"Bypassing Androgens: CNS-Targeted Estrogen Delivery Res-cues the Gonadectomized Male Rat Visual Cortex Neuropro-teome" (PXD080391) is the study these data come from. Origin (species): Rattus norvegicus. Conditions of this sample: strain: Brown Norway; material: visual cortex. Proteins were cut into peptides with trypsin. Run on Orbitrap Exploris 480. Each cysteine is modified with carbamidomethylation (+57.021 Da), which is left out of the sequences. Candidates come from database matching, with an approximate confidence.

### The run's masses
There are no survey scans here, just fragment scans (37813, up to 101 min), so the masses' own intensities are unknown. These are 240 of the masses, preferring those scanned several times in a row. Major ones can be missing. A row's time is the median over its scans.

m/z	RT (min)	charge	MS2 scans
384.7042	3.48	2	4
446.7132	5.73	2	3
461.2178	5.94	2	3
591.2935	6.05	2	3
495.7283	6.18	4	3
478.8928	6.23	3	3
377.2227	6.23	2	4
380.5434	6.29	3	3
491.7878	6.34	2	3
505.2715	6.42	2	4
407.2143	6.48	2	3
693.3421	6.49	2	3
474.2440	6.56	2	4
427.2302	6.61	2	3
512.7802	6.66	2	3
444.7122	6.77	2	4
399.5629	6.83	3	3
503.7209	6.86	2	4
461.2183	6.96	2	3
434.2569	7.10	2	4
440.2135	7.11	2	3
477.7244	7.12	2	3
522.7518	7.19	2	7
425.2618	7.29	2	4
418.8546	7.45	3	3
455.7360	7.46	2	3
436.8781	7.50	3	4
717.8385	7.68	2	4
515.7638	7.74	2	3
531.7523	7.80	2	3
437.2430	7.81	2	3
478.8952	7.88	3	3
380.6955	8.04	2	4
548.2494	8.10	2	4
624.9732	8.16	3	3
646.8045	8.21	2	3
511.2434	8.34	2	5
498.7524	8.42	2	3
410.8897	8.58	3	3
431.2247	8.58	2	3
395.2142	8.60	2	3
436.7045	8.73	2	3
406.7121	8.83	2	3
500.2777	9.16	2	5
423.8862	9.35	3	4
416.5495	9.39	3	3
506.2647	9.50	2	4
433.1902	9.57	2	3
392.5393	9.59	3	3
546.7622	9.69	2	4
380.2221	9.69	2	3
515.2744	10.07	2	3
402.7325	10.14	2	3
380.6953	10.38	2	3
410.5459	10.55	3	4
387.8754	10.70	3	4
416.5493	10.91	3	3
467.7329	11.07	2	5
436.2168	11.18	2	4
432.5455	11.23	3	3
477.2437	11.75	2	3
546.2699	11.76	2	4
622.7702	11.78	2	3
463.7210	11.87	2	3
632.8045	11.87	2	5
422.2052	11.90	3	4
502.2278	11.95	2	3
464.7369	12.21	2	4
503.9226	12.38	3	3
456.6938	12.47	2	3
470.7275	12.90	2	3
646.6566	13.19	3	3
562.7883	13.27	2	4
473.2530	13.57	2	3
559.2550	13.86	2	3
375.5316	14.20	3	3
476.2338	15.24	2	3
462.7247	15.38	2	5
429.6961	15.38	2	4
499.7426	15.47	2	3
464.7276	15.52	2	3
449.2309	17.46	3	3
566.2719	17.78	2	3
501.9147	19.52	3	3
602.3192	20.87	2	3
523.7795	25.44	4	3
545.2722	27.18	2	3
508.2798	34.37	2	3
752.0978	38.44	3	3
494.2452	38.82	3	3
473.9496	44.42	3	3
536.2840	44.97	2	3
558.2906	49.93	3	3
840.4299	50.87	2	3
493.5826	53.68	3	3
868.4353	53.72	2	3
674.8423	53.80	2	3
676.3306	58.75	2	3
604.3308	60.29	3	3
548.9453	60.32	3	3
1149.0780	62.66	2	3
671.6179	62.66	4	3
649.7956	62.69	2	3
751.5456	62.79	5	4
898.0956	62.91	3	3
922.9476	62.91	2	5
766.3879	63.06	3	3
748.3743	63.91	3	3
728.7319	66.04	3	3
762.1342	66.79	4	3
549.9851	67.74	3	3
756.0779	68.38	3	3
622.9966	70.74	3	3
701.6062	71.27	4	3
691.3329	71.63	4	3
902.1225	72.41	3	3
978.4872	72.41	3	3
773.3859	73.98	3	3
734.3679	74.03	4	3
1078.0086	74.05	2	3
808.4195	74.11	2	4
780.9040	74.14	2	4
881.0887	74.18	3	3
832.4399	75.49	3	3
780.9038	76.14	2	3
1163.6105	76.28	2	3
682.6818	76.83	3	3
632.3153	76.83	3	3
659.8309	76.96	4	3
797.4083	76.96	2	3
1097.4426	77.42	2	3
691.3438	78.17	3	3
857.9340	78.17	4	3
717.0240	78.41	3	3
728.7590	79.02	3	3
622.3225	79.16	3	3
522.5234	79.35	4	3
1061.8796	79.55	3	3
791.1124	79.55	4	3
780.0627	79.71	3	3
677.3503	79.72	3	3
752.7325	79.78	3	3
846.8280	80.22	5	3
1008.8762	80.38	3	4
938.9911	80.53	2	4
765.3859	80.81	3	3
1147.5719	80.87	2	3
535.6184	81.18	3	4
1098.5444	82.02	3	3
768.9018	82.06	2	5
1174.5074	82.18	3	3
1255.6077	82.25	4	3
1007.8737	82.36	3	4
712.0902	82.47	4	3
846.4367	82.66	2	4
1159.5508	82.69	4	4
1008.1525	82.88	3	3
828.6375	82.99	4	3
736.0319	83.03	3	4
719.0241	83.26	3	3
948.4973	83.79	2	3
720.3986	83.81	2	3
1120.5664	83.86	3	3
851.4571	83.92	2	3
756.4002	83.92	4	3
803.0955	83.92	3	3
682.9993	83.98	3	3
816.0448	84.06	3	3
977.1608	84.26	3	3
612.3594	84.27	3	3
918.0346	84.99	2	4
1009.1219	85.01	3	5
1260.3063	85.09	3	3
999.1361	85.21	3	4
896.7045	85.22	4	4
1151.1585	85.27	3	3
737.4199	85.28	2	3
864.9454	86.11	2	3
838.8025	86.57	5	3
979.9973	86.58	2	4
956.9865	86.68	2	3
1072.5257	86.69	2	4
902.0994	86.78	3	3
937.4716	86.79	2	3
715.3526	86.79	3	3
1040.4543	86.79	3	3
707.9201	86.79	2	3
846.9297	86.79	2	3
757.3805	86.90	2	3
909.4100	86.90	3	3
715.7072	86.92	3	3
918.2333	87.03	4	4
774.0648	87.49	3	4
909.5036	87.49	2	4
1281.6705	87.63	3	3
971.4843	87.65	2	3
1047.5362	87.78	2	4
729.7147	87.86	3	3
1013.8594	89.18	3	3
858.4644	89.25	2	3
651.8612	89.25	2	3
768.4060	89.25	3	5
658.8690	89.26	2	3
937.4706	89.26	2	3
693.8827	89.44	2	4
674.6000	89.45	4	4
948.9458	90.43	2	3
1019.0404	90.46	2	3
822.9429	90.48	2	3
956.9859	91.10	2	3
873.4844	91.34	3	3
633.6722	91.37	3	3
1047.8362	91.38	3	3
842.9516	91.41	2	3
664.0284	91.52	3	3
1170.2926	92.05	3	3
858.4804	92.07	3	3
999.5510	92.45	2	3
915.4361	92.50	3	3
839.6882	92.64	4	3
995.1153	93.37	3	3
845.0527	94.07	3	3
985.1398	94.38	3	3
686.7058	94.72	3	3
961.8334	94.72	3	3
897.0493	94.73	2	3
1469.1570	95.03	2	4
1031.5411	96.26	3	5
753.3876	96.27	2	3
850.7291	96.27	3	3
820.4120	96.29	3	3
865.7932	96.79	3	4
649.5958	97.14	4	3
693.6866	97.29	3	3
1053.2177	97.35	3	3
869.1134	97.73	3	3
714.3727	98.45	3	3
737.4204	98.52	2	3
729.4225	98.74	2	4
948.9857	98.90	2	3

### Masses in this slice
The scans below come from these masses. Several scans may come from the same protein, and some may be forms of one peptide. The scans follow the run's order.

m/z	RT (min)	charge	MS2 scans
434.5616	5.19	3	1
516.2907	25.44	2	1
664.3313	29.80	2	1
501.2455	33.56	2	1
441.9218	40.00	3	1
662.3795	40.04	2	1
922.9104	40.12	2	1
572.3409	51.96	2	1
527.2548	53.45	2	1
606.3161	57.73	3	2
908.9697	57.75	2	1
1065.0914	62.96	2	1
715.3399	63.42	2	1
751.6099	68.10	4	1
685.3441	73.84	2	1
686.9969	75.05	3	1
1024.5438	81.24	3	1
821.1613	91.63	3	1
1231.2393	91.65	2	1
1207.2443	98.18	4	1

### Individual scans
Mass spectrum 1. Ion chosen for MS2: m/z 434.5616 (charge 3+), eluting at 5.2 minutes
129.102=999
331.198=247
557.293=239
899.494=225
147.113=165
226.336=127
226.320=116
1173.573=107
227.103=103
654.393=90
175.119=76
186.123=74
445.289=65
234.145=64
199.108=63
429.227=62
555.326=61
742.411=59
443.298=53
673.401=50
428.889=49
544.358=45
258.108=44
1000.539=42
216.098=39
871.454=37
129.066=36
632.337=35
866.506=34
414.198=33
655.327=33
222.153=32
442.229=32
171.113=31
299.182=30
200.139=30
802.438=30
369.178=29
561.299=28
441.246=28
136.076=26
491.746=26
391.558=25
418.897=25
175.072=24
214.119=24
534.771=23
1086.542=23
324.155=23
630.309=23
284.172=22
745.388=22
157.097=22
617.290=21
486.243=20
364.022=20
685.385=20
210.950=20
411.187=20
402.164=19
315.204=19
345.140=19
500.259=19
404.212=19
Putative peptide: KSSQEGKPEPSK (near certain)
Source protein: Succinate dehydrogenase assembly factor 4, mitochondrial (Sdhaf4, A6JJB3)
Interpreted peaks: y1-H2O at 129.102; y3 at 331.198; y5 at 557.293; y1 at 147.113; y11 at 1173.573; y2 at 234.145; b2-NH3 at 199.108; p-NH3+++ iso1 at 429.227; y7 at 742.411; p-NH3+++ at 428.889; y8 at 871.454; b4-NH3 at 414.198; y4-H2O at 442.229; y9-NH3++ at 491.746; b10++ at 534.771; y10 at 1086.542; int. PEP at 324.155; b7 at 745.388; y3-H2O++ at 157.097; b6 at 617.290; b9++ at 486.243; y6 at 685.385; int. PEPS at 411.187; int. SQEG at 402.164; int. SQE at 345.140; y9++ at 500.259

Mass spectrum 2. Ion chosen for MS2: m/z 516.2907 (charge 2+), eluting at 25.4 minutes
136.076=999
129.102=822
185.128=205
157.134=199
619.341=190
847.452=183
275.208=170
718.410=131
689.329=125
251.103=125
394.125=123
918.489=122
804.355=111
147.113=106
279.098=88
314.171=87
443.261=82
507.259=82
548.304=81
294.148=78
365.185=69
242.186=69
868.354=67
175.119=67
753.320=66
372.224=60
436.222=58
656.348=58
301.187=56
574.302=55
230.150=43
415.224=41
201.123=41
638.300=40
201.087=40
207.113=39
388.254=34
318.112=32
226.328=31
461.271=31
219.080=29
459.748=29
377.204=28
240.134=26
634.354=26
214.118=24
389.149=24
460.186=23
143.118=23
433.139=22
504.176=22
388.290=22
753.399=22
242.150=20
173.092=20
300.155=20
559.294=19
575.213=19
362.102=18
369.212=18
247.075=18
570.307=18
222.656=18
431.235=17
Putative peptide: LAEVASGEKK (near certain)
Source protein: 14-3-3 protein eta (Ywhah, P68511)
Interpreted peaks: y1-H2O at 129.102; b2 at 185.128; a2 at 157.134; y6 at 619.341; y8 at 847.452; y2 at 275.208; y7 at 718.410; y9 at 918.489; y1 at 147.113; b3 at 314.171; y4-H2O at 443.261; y5 at 548.304; y8-H2O++ at 415.224; y4 at 461.271; y9++ at 459.748; int. AEV at 300.155

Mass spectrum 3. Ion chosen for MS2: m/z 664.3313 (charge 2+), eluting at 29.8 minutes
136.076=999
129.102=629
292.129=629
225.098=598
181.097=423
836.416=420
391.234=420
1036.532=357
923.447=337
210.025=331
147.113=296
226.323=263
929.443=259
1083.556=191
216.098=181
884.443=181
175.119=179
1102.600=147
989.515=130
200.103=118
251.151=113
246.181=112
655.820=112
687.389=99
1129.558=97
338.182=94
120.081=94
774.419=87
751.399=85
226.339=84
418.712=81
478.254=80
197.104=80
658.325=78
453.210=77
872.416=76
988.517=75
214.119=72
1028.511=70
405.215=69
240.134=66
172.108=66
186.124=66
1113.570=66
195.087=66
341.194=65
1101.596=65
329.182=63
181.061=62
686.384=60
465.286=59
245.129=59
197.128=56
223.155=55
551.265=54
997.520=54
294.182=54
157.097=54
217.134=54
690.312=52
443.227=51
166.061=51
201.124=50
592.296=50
Putative peptide: YQLSPFNHGHK (near certain)
Source protein: Delta-1-pyrroline-5-carboxylate dehydrogenase, mitochondrial (Aldh4a1, P0C2X9)
Interpreted peaks: Y immonium at 136.076; y1-H2O at 129.102; b2 at 292.129; y7 at 836.416; y9 at 1036.532; y8 at 923.447; y1 at 147.113; p-NH3++ at 655.820; F immonium at 120.081; y7++ at 418.712; y4 at 478.254; b3 at 405.215; y3 at 341.194; int. QLS at 329.182; int. PFNHGH at 690.312; y5 at 592.296

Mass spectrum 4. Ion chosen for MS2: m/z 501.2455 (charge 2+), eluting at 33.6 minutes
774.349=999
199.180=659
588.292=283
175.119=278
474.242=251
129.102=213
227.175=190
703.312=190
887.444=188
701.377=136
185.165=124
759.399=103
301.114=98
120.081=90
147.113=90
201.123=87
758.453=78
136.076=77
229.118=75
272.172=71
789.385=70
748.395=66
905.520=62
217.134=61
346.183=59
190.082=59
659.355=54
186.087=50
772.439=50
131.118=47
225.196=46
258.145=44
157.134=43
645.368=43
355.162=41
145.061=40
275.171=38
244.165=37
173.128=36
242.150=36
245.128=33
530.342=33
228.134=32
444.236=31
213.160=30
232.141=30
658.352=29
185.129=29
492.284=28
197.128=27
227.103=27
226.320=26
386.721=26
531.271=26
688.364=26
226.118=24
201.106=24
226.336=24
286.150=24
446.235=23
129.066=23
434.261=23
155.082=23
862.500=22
Putative peptide: DGQIGCVPR (near certain)
Source protein: CCN family member 3 (Ccn3, Q9QZQ5)
Interpreted peaks: y5 at 588.292; y1 at 175.119; y6 at 701.377; b3 at 301.114; y2 at 272.172; a2 at 145.061; y4 at 531.271

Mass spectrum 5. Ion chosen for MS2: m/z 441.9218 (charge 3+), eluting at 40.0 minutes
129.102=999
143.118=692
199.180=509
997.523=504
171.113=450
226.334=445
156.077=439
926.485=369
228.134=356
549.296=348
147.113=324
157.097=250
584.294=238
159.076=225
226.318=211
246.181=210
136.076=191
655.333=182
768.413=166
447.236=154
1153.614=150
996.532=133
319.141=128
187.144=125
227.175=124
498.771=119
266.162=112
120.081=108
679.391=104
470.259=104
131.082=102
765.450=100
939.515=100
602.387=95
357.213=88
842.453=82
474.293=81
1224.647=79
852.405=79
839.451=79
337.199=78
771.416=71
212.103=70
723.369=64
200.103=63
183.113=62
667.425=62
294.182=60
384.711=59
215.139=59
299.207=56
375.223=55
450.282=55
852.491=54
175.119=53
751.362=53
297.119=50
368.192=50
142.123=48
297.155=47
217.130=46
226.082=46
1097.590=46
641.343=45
Putative peptide: LLTGSSYKVEVK (near certain)
Source protein: CB1 cannabinoid receptor-interacting protein 1 (Cnrip1, Q5M7A7)
Interpreted peaks: y1-H2O at 129.102; a2 at 199.180; y10++ at 549.296; y1 at 147.113; y2 at 246.181; Y immonium at 136.076; y9 at 996.532; b2 at 227.175; y9++ at 498.771; y8++ at 470.259; y6 at 765.450; y8 at 939.515; y5 at 602.387; y3-H2O at 357.213; y4 at 474.293; y3 at 375.223; y10 at 1097.590

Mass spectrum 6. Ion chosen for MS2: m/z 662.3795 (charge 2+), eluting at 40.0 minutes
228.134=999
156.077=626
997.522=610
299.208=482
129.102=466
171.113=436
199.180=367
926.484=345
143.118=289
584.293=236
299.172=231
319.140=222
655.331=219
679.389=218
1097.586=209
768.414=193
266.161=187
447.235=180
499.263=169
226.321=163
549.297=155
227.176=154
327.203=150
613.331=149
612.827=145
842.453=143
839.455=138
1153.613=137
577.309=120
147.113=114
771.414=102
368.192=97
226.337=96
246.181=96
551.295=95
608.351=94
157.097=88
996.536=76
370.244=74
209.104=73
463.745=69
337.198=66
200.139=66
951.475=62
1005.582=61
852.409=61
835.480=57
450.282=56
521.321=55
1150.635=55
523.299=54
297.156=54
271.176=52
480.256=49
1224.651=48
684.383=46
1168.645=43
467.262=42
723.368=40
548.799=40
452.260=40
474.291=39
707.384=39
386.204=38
The same neutral mass as scan 5, at another charge and at about the same time. Shared peaks include scan 5's b2, y1, y2, y4, y9, y10 and y10++.
Putative peptide: LLTGSSYKVEVK (very likely)
Source protein: CB1 cannabinoid receptor-interacting protein 1 (Cnrip1, Q5M7A7)
Interpreted peaks: y1-H2O at 129.102; a2 at 199.180; y10 at 1097.586; y10++ at 549.297; b2 at 227.176; y1 at 147.113; y2 at 246.181; y9 at 996.536; y4 at 474.291

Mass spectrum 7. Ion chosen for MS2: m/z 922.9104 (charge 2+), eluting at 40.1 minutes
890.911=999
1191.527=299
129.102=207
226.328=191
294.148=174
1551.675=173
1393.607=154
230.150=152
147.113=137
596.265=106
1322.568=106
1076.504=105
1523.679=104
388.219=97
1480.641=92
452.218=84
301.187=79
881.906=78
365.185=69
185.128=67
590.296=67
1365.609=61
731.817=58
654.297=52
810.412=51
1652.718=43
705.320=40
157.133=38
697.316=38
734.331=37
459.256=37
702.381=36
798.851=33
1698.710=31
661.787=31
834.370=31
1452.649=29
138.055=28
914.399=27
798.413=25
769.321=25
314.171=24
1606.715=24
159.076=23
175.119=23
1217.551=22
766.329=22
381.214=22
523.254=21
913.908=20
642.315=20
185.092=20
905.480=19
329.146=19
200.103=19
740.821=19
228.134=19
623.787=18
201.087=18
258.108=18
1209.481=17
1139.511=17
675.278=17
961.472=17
Putative peptide: LAEQAERYDDMASAM(ox)K (near certain)
Source protein: 14-3-3 protein eta (Ywhah, P68511)
Interpreted peaks: p-CH4SO++ at 890.911; b10 at 1191.527; y1-H2O at 129.102; y2 at 294.148; b14 at 1551.675; b12 at 1393.607; y2-CH4SO at 230.150; y1 at 147.113; b10++ at 596.265; b11 at 1322.568; b9 at 1076.504; a14 at 1523.679; y4-CH4SO at 388.219; b13 at 1480.641; y4 at 452.218; y3-CH4SO at 301.187; y3 at 365.185; b2 at 185.128; y6-CH4SO at 590.296; a12 at 1365.609; b13-H2O++ at 731.817; y6 at 654.297; y7-CH4SO at 705.320; a2 at 157.133; y13-CH4SO++ at 734.331; y5-CH4SO at 459.256; b15 at 1698.710; b11++ at 661.787; a13 at 1452.649; p-NH3++ at 914.399; b7 at 798.413; y7 at 769.321; b3 at 314.171; int. AS at 159.076; y13++ at 766.329; y5 at 523.254; p-H2O++ at 913.908; b6 at 642.315; int. AEQ at 329.146; int. QA at 200.103; b13++ at 740.821; int. AE at 201.087; int. EQ at 258.108; y10-CH4SO at 1139.511; b8 at 961.472

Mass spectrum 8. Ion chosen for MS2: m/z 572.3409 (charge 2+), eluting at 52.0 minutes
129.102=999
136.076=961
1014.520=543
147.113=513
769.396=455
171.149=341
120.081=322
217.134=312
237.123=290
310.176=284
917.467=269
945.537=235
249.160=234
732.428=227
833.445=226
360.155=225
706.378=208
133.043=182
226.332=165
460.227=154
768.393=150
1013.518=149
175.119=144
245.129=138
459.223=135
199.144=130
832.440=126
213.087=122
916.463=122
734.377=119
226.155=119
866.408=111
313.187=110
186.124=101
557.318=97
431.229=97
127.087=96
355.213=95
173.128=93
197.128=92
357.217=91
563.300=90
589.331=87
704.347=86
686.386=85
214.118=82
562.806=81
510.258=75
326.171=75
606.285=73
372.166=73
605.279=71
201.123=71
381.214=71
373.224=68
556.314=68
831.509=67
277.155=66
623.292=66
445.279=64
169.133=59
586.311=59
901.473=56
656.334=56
Putative peptide: VVNVSSLQGLK (near certain)
Source protein: Carbonyl reductase [NADPH] 3 (Cbr3, B2GV72)
Interpreted peaks: y1-H2O at 129.102; y1 at 147.113; a2 at 171.149; y9 at 945.537; y7 at 732.428; b2 at 199.144; b3 at 313.187; y4 at 445.279

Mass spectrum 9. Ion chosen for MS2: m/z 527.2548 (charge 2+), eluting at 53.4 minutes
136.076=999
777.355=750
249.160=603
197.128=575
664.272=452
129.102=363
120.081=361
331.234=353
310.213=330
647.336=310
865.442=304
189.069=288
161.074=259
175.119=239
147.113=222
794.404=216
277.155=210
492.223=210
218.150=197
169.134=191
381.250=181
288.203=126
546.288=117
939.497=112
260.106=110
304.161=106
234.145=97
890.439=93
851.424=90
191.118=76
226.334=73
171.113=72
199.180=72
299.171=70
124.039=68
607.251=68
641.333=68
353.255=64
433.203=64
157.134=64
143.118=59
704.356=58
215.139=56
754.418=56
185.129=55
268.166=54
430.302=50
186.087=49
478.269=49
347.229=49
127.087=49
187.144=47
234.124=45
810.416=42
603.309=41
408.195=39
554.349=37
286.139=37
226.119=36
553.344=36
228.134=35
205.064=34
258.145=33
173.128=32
Putative peptide: GMAFTLEER (very likely)
Source protein: Malic enzyme (Me3, A0A0G2K4C6)
Interpreted peaks: F immonium at 120.081; y5 at 647.336; y7 at 865.442; b2 at 189.069; a2 at 161.074; y1 at 175.119; y6 at 794.404; y4 at 546.288; b3 at 260.106; y2 at 304.161; y3 at 433.203

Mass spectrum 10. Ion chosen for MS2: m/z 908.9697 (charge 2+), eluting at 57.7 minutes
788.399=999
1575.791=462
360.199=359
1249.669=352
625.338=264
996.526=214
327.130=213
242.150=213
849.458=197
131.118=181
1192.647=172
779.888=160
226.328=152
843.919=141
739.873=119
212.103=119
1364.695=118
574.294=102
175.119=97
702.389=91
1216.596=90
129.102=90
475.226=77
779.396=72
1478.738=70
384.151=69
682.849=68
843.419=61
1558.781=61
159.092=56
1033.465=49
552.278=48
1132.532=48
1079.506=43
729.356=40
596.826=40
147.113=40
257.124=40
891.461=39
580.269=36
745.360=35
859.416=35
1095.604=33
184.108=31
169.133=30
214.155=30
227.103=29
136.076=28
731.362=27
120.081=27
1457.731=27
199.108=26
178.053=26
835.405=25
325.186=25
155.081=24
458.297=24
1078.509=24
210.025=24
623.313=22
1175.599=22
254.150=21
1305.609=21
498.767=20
Putative peptide: IQPNDGPVFFKVDGQR (near certain)
Source protein: CB1 cannabinoid receptor-interacting protein 1 (Cnrip1, Q5M7A7)
Interpreted peaks: y14++ at 788.399; y14 at 1575.791; y3 at 360.199; y11 at 1249.669; y11++ at 625.338; y8 at 996.526; int. PND at 327.130; b2 at 242.150; y7 at 849.458; y10 at 1192.647; y14-NH3++ at 779.888; y15-NH3++ at 843.919; y13++ at 739.873; int. PN at 212.103; y12 at 1364.695; y5 at 574.294; y1 at 175.119; y6 at 702.389; y4 at 475.226; y14-H2O++ at 779.396; y13 at 1478.738; int. PNDG at 384.151; y12++ at 682.849; y15-H2O++ at 843.419; y10++ at 596.826; int. PNDGPV at 580.269; y9 at 1095.604; int. PN-CO at 184.108; a2 at 214.155; y13-NH3++ at 731.362; F immonium at 120.081; b13 at 1457.731; int. GP at 155.081; int. GPV at 254.150; y8++ at 498.767

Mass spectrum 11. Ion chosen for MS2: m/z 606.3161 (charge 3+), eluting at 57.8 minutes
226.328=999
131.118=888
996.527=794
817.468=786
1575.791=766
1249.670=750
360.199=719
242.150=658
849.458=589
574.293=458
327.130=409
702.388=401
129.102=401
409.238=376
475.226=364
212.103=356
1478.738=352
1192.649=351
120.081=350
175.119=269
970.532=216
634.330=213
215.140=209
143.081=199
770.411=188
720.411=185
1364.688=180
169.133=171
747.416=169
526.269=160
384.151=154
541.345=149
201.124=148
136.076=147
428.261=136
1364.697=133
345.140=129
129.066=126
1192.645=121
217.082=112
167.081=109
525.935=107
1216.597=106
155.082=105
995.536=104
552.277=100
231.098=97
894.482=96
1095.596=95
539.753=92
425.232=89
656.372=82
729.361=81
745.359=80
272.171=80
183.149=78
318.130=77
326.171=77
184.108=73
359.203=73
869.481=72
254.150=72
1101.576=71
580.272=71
Same neutral mass as scan 10, at another charge and at about the same time. Shared peaks include scan 10's y7, y8, y9, y10, y11, y12, y13 and y14.
Putative peptide: IQPNDGPVFFKVDGQR (near certain)
Source protein: CB1 cannabinoid receptor-interacting protein 1 (Cnrip1, Q5M7A7)
Interpreted peaks: y8 at 996.527; y14 at 1575.791; y11 at 1249.670; y3 at 360.199; b2 at 242.150; y7 at 849.458; y5 at 574.293; int. PND at 327.130; y6 at 702.388; y4 at 475.226; int. PN at 212.103; y13 at 1478.738; F immonium at 120.081; y1 at 175.119; y14+++ iso1 at 526.269; int. PNDG at 384.151; y12 at 1364.697; y10 at 1192.645; y14+++ at 525.935; int. GP at 155.082; y9 at 1095.596; y7++ at 425.232; int. PN-CO at 184.108; int. GPV at 254.150; int. PNDGPV at 580.272

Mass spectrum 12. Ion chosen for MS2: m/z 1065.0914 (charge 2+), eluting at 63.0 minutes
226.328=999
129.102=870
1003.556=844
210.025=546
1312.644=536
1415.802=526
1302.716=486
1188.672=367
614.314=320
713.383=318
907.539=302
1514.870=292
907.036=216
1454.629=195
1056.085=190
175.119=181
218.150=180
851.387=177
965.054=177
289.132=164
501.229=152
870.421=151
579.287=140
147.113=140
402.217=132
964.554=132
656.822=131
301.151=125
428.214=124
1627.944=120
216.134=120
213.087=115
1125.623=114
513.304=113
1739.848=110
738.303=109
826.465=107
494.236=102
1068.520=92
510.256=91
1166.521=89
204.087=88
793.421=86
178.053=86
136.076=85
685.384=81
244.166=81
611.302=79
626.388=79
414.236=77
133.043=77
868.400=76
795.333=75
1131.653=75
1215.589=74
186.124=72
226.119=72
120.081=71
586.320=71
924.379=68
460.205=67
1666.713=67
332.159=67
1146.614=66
Putative peptide: unknown
Seems to contain ions of: CKLEEMGFKDTDPDSKPFSLQETYEAK [z=3] - y1 at 147.113; y2 at 218.150; b2 at 289.132; b3 at 402.217; y4 at 510.256; y5 at 611.302; y7 at 868.400; y9 at 1068.520; y10 at 1215.589; y11 at 1312.644; b12 at 1454.629; b14 at 1666.713; y15 at 1739.848

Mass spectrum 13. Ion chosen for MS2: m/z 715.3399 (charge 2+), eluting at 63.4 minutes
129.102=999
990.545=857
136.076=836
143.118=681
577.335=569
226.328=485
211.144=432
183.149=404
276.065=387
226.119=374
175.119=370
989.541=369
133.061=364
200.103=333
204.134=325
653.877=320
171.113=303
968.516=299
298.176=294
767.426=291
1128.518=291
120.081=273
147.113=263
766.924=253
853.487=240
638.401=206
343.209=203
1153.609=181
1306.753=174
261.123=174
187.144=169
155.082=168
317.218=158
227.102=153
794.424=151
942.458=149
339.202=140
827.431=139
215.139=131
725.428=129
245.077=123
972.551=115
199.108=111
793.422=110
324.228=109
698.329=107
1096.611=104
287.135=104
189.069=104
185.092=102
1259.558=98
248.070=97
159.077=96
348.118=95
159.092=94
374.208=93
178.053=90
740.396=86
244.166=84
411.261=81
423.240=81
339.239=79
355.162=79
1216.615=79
Putative peptide: GIMGEDSYPYIGK (near certain)
Source protein: Pro-cathepsin H (Ctsh, P00786)
Interpreted peaks: y1-H2O at 129.102; Y immonium at 136.076; a2 at 143.118; y5 at 577.335; y2 at 204.134; b2 at 171.113; y10 at 1128.518; y1 at 147.113; y3 at 317.218; y8 at 942.458; y7 at 827.431; y11 at 1259.558; int. PYI at 374.208; y6 at 740.396

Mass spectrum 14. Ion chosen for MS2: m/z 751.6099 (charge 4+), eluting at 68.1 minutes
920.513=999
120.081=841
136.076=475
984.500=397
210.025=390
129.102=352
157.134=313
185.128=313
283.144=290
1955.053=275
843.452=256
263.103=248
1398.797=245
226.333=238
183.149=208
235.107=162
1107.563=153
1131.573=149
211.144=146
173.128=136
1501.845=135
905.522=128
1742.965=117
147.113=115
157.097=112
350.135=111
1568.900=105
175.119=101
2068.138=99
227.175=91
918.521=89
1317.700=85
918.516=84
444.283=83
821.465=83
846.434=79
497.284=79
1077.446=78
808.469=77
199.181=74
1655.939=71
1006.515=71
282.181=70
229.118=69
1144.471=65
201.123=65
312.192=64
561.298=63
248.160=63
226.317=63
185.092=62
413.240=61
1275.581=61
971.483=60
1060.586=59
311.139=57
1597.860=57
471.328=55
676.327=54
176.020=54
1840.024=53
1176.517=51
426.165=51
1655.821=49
Putative peptide: FDSLDDSPEERDPLQKFPDDVNPVTK (very likely)
Source protein: Succinate dehydrogenase assembly factor 4, mitochondrial (Sdhaf4, A6JJB3)
Interpreted peaks: F immonium at 120.081; y9 at 984.500; y1-H2O at 129.102; b2 at 263.103; a2 at 235.107; y10 at 1131.573; y1 at 147.113; b3 at 350.135; y4 at 444.283; y2 at 248.160; y14 at 1597.860

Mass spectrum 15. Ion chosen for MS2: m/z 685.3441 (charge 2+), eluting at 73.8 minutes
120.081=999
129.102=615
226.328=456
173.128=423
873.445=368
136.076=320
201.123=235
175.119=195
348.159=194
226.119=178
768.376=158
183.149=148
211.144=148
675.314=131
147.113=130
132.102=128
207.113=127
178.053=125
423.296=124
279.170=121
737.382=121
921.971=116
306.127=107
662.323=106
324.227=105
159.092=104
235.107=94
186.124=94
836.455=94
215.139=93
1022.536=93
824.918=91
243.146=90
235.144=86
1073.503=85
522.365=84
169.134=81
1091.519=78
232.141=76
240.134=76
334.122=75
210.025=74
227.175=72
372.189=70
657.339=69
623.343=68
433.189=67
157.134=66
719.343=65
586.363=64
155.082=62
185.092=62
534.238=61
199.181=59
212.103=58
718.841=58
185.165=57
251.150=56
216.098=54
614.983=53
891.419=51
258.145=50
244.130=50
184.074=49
Putative peptide: SLM(ox)WVNKESFL (near certain)
Source protein: CB1 cannabinoid receptor-interacting protein 1 (Cnrip1, Q5M7A7)
Interpreted peaks: F immonium at 120.081; a2 at 173.128; b2 at 201.123; b3 at 348.159; y1 at 132.102; y2 at 279.170; y6 at 737.382; W immonium at 159.092; y7 at 836.455; y8 at 1022.536; b9-H2O at 1073.503; b9 at 1091.519; int. NKE at 372.189; y5 at 623.343; int. M(ox)WV at 433.189; b4 at 534.238

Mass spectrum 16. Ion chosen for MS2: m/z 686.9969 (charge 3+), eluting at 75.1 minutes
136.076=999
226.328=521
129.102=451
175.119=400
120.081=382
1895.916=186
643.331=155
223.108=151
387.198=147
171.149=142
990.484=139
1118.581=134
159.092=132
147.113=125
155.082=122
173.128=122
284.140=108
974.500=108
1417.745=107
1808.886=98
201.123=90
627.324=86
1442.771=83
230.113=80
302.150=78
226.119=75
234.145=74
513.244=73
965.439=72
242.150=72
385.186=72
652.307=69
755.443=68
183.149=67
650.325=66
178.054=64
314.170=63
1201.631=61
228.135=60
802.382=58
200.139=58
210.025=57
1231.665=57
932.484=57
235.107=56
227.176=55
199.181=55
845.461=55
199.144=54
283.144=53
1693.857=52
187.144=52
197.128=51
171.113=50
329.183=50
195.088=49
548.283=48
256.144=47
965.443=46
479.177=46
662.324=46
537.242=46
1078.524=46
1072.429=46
Putative peptide: YSDFEWLKNELERDSK (near certain)
Source protein: RCG36369, isoform CRA_b (rCG_36369, A6IQ98)
Interpreted peaks: Y immonium at 136.076; y1-H2O at 129.102; F immonium at 120.081; y15 at 1895.916; a2 at 223.108; y8 at 990.484; y9 at 1118.581; W immonium at 159.092; y1 at 147.113; y11 at 1417.745; y14 at 1808.886; y2 at 234.145; y10 at 1231.665; y13 at 1693.857; int. SDFE at 479.177

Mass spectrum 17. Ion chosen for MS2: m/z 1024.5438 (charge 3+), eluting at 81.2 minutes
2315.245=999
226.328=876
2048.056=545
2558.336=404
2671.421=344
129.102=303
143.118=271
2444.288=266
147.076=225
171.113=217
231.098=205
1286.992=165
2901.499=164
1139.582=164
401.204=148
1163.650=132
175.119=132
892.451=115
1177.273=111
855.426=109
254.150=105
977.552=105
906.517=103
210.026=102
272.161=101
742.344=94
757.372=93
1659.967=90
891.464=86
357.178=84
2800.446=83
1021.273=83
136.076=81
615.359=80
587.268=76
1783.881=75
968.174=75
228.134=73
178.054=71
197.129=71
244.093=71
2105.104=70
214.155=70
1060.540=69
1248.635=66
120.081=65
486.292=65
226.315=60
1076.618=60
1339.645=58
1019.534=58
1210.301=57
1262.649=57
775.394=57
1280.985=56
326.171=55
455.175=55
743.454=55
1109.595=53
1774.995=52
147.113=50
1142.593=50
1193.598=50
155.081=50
Putative peptide: AVTELNEPLSNEDRNLLSVAYKNVVGAR (near certain)
Source protein: 14-3-3 protein eta (Ywhah, P68511)
Interpreted peaks: y21 at 2315.245; y23 at 2558.336; y24 at 2671.421; a2 at 143.118; y22 at 2444.288; b2 at 171.113; int. TE at 231.098; y26 at 2901.499; b4 at 401.204; y11 at 1163.650; y1 at 175.119; b3-H2O at 254.150; y9 at 977.552; y8 at 906.517; b3 at 272.161; b7 at 757.372; y15 at 1659.967; int. ELN at 357.178; y25 at 2800.446; Y immonium at 136.076; y6 at 615.359; int. LN at 228.134; int. NE at 244.093; y19 at 2105.104; y10 at 1076.618; y7 at 743.454; y20++ at 1109.595; y16 at 1774.995

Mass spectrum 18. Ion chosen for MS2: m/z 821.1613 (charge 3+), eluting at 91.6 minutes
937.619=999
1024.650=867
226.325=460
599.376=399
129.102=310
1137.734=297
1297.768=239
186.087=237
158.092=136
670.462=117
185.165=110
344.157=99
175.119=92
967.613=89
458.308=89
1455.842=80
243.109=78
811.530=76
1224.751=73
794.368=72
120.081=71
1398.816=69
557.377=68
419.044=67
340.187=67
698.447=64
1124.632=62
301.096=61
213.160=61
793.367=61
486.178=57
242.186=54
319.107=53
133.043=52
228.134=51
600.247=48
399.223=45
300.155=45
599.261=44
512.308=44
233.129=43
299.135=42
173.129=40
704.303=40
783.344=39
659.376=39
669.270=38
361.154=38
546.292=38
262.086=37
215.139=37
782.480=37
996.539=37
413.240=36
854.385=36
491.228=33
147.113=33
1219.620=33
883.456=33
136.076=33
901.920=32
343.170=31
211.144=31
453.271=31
Putative peptide: IKPTTLQVENISIGGVLVPLELK (near certain)
Source protein: CB1 cannabinoid receptor-interacting protein 1 (Cnrip1, Q5M7A7)
Interpreted peaks: y10 at 1024.650; y5 at 599.376; y1-H2O at 129.102; y11 at 1137.734; y9 at 967.613; y7 at 811.530; y12 at 1224.751; int. PLE at 340.187; y6 at 698.447; b10 at 1124.632; b2 at 242.186; int. IGG at 228.134; int. PTT at 300.155; b7 at 782.480; int. PTTL at 413.240; y1 at 147.113; int. PLEL at 453.271
Further peaks fit a co-eluting peptide: NAGTCLSPAVIVGLLR [z=2] - y1 at 175.119; b2 at 186.087; b3 at 243.109; b4 at 344.157; y4 at 458.308; y5 at 557.377; y6 at 670.462; b7 at 704.303; y9 at 937.619; y12 at 1297.768; y13 at 1398.816; y14 at 1455.842

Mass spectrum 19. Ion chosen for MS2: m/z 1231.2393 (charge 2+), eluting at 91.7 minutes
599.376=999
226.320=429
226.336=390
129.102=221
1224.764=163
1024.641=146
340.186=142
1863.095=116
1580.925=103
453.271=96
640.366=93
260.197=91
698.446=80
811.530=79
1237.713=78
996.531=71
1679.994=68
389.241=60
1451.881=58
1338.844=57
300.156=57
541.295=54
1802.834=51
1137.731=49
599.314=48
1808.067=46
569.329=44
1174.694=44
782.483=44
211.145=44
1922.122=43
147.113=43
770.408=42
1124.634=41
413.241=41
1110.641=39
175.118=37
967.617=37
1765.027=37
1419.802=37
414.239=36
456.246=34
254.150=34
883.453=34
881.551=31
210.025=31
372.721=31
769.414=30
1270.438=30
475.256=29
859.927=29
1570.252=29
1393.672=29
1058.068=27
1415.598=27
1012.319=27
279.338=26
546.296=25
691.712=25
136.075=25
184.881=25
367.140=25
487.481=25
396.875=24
Same neutral mass as scan 18, in a different charge state and at about the same time. The peaks in common include that scan's y1, y5, y6, y7, y9, y10, y11 and y12.
Putative peptide: IKPTTLQVENISIGGVLVPLELK (near certain)
Source protein: CB1 cannabinoid receptor-interacting protein 1 (Cnrip1, Q5M7A7)
Interpreted peaks: y5 at 599.376; y1-H2O at 129.102; y12 at 1224.764; y10 at 1024.641; int. PLE at 340.186; b18 at 1863.095; y15 at 1580.925; int. PLEL at 453.271; int. PTTLQV at 640.366; y2 at 260.197; y6 at 698.446; y7 at 811.530; b11 at 1237.713; y16 at 1679.994; y3 at 389.241; y14 at 1451.881; int. PTT at 300.156; int. PTTLQ at 541.295; y11 at 1137.731; y17 at 1808.067; y22++ at 1174.694; b7 at 782.483; int. PL at 211.145; y1 at 147.113; b10 at 1124.634; int. PTTL at 413.241; y21++ at 1110.641; y9 at 967.617; int. VENI at 456.246; b8 at 881.551

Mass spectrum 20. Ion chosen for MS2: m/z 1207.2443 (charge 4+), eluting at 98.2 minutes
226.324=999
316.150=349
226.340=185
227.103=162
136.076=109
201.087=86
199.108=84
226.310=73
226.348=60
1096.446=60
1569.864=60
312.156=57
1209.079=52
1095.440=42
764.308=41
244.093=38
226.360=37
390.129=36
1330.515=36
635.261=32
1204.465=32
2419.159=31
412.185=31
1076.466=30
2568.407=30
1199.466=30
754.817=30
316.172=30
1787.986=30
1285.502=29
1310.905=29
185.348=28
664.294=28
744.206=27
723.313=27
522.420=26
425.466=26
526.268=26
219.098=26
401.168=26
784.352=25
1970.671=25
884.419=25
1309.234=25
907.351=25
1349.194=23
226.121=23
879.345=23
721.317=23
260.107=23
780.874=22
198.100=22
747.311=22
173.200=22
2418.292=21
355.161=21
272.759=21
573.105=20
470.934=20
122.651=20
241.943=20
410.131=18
Putative peptide: no reliable match

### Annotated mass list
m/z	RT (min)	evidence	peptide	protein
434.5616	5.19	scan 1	KSSQEGKPEPSK	Sdhaf4
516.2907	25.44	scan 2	LAEVASGEKK	Ywhah
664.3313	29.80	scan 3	YQLSPFNHGHK	Aldh4a1
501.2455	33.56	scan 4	DGQIGCVPR	Ccn3
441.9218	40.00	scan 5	LLTGSSYKVEVK	Cnrip1
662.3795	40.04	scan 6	LLTGSSYKVEVK	Cnrip1
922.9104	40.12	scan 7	LAEQAERYDDMASAM(ox)K	Ywhah
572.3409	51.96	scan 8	VVNVSSLQGLK	Cbr3
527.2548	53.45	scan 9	GMAFTLEER	Me3
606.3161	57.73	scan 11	IQPNDGPVFFKVDGQR	Cnrip1
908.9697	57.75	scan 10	IQPNDGPVFFKVDGQR	Cnrip1
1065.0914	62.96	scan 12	unassigned	-
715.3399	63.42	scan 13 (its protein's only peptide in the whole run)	GIMGEDSYPYIGK	Ctsh (rests on one peptide)
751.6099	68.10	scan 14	FDSLDDSPEERDPLQKFPDDVNPVTK	Sdhaf4
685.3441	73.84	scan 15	SLM(ox)WVNKESFL	Cnrip1
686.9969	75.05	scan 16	YSDFEWLKNELERDSK	RCG36369, isoform CRA_b (A6IQ98)
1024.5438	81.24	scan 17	AVTELNEPLSNEDRNLLSVAYKNVVGAR	Ywhah
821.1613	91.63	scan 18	IKPTTLQVENISIGGVLVPLELK	Cnrip1
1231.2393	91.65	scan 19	IKPTTLQVENISIGGVLVPLELK	Cnrip1
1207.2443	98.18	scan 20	unassigned	-

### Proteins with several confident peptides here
- Scans 1 and 14: 2 peptides of Succinate dehydrogenase assembly factor 4, mitochondrial (Sdhaf4, A6JJB3). These scans cover residues 47-58 and 71-96 of its 121 residues.
- Scans 2, 7 and 17: 3 peptides of 14-3-3 protein eta (Ywhah, P68511). These scans cover residues 13-56 and 134-143 of its 246 residues.
- Scans 5, 6, 10, 11, 15, 18 and 19: 4 peptides of CB1 cannabinoid receptor-interacting protein 1 (Cnrip1, Q5M7A7). These scans cover residues 16-31, 40-74 and 154-164 of its 164 residues.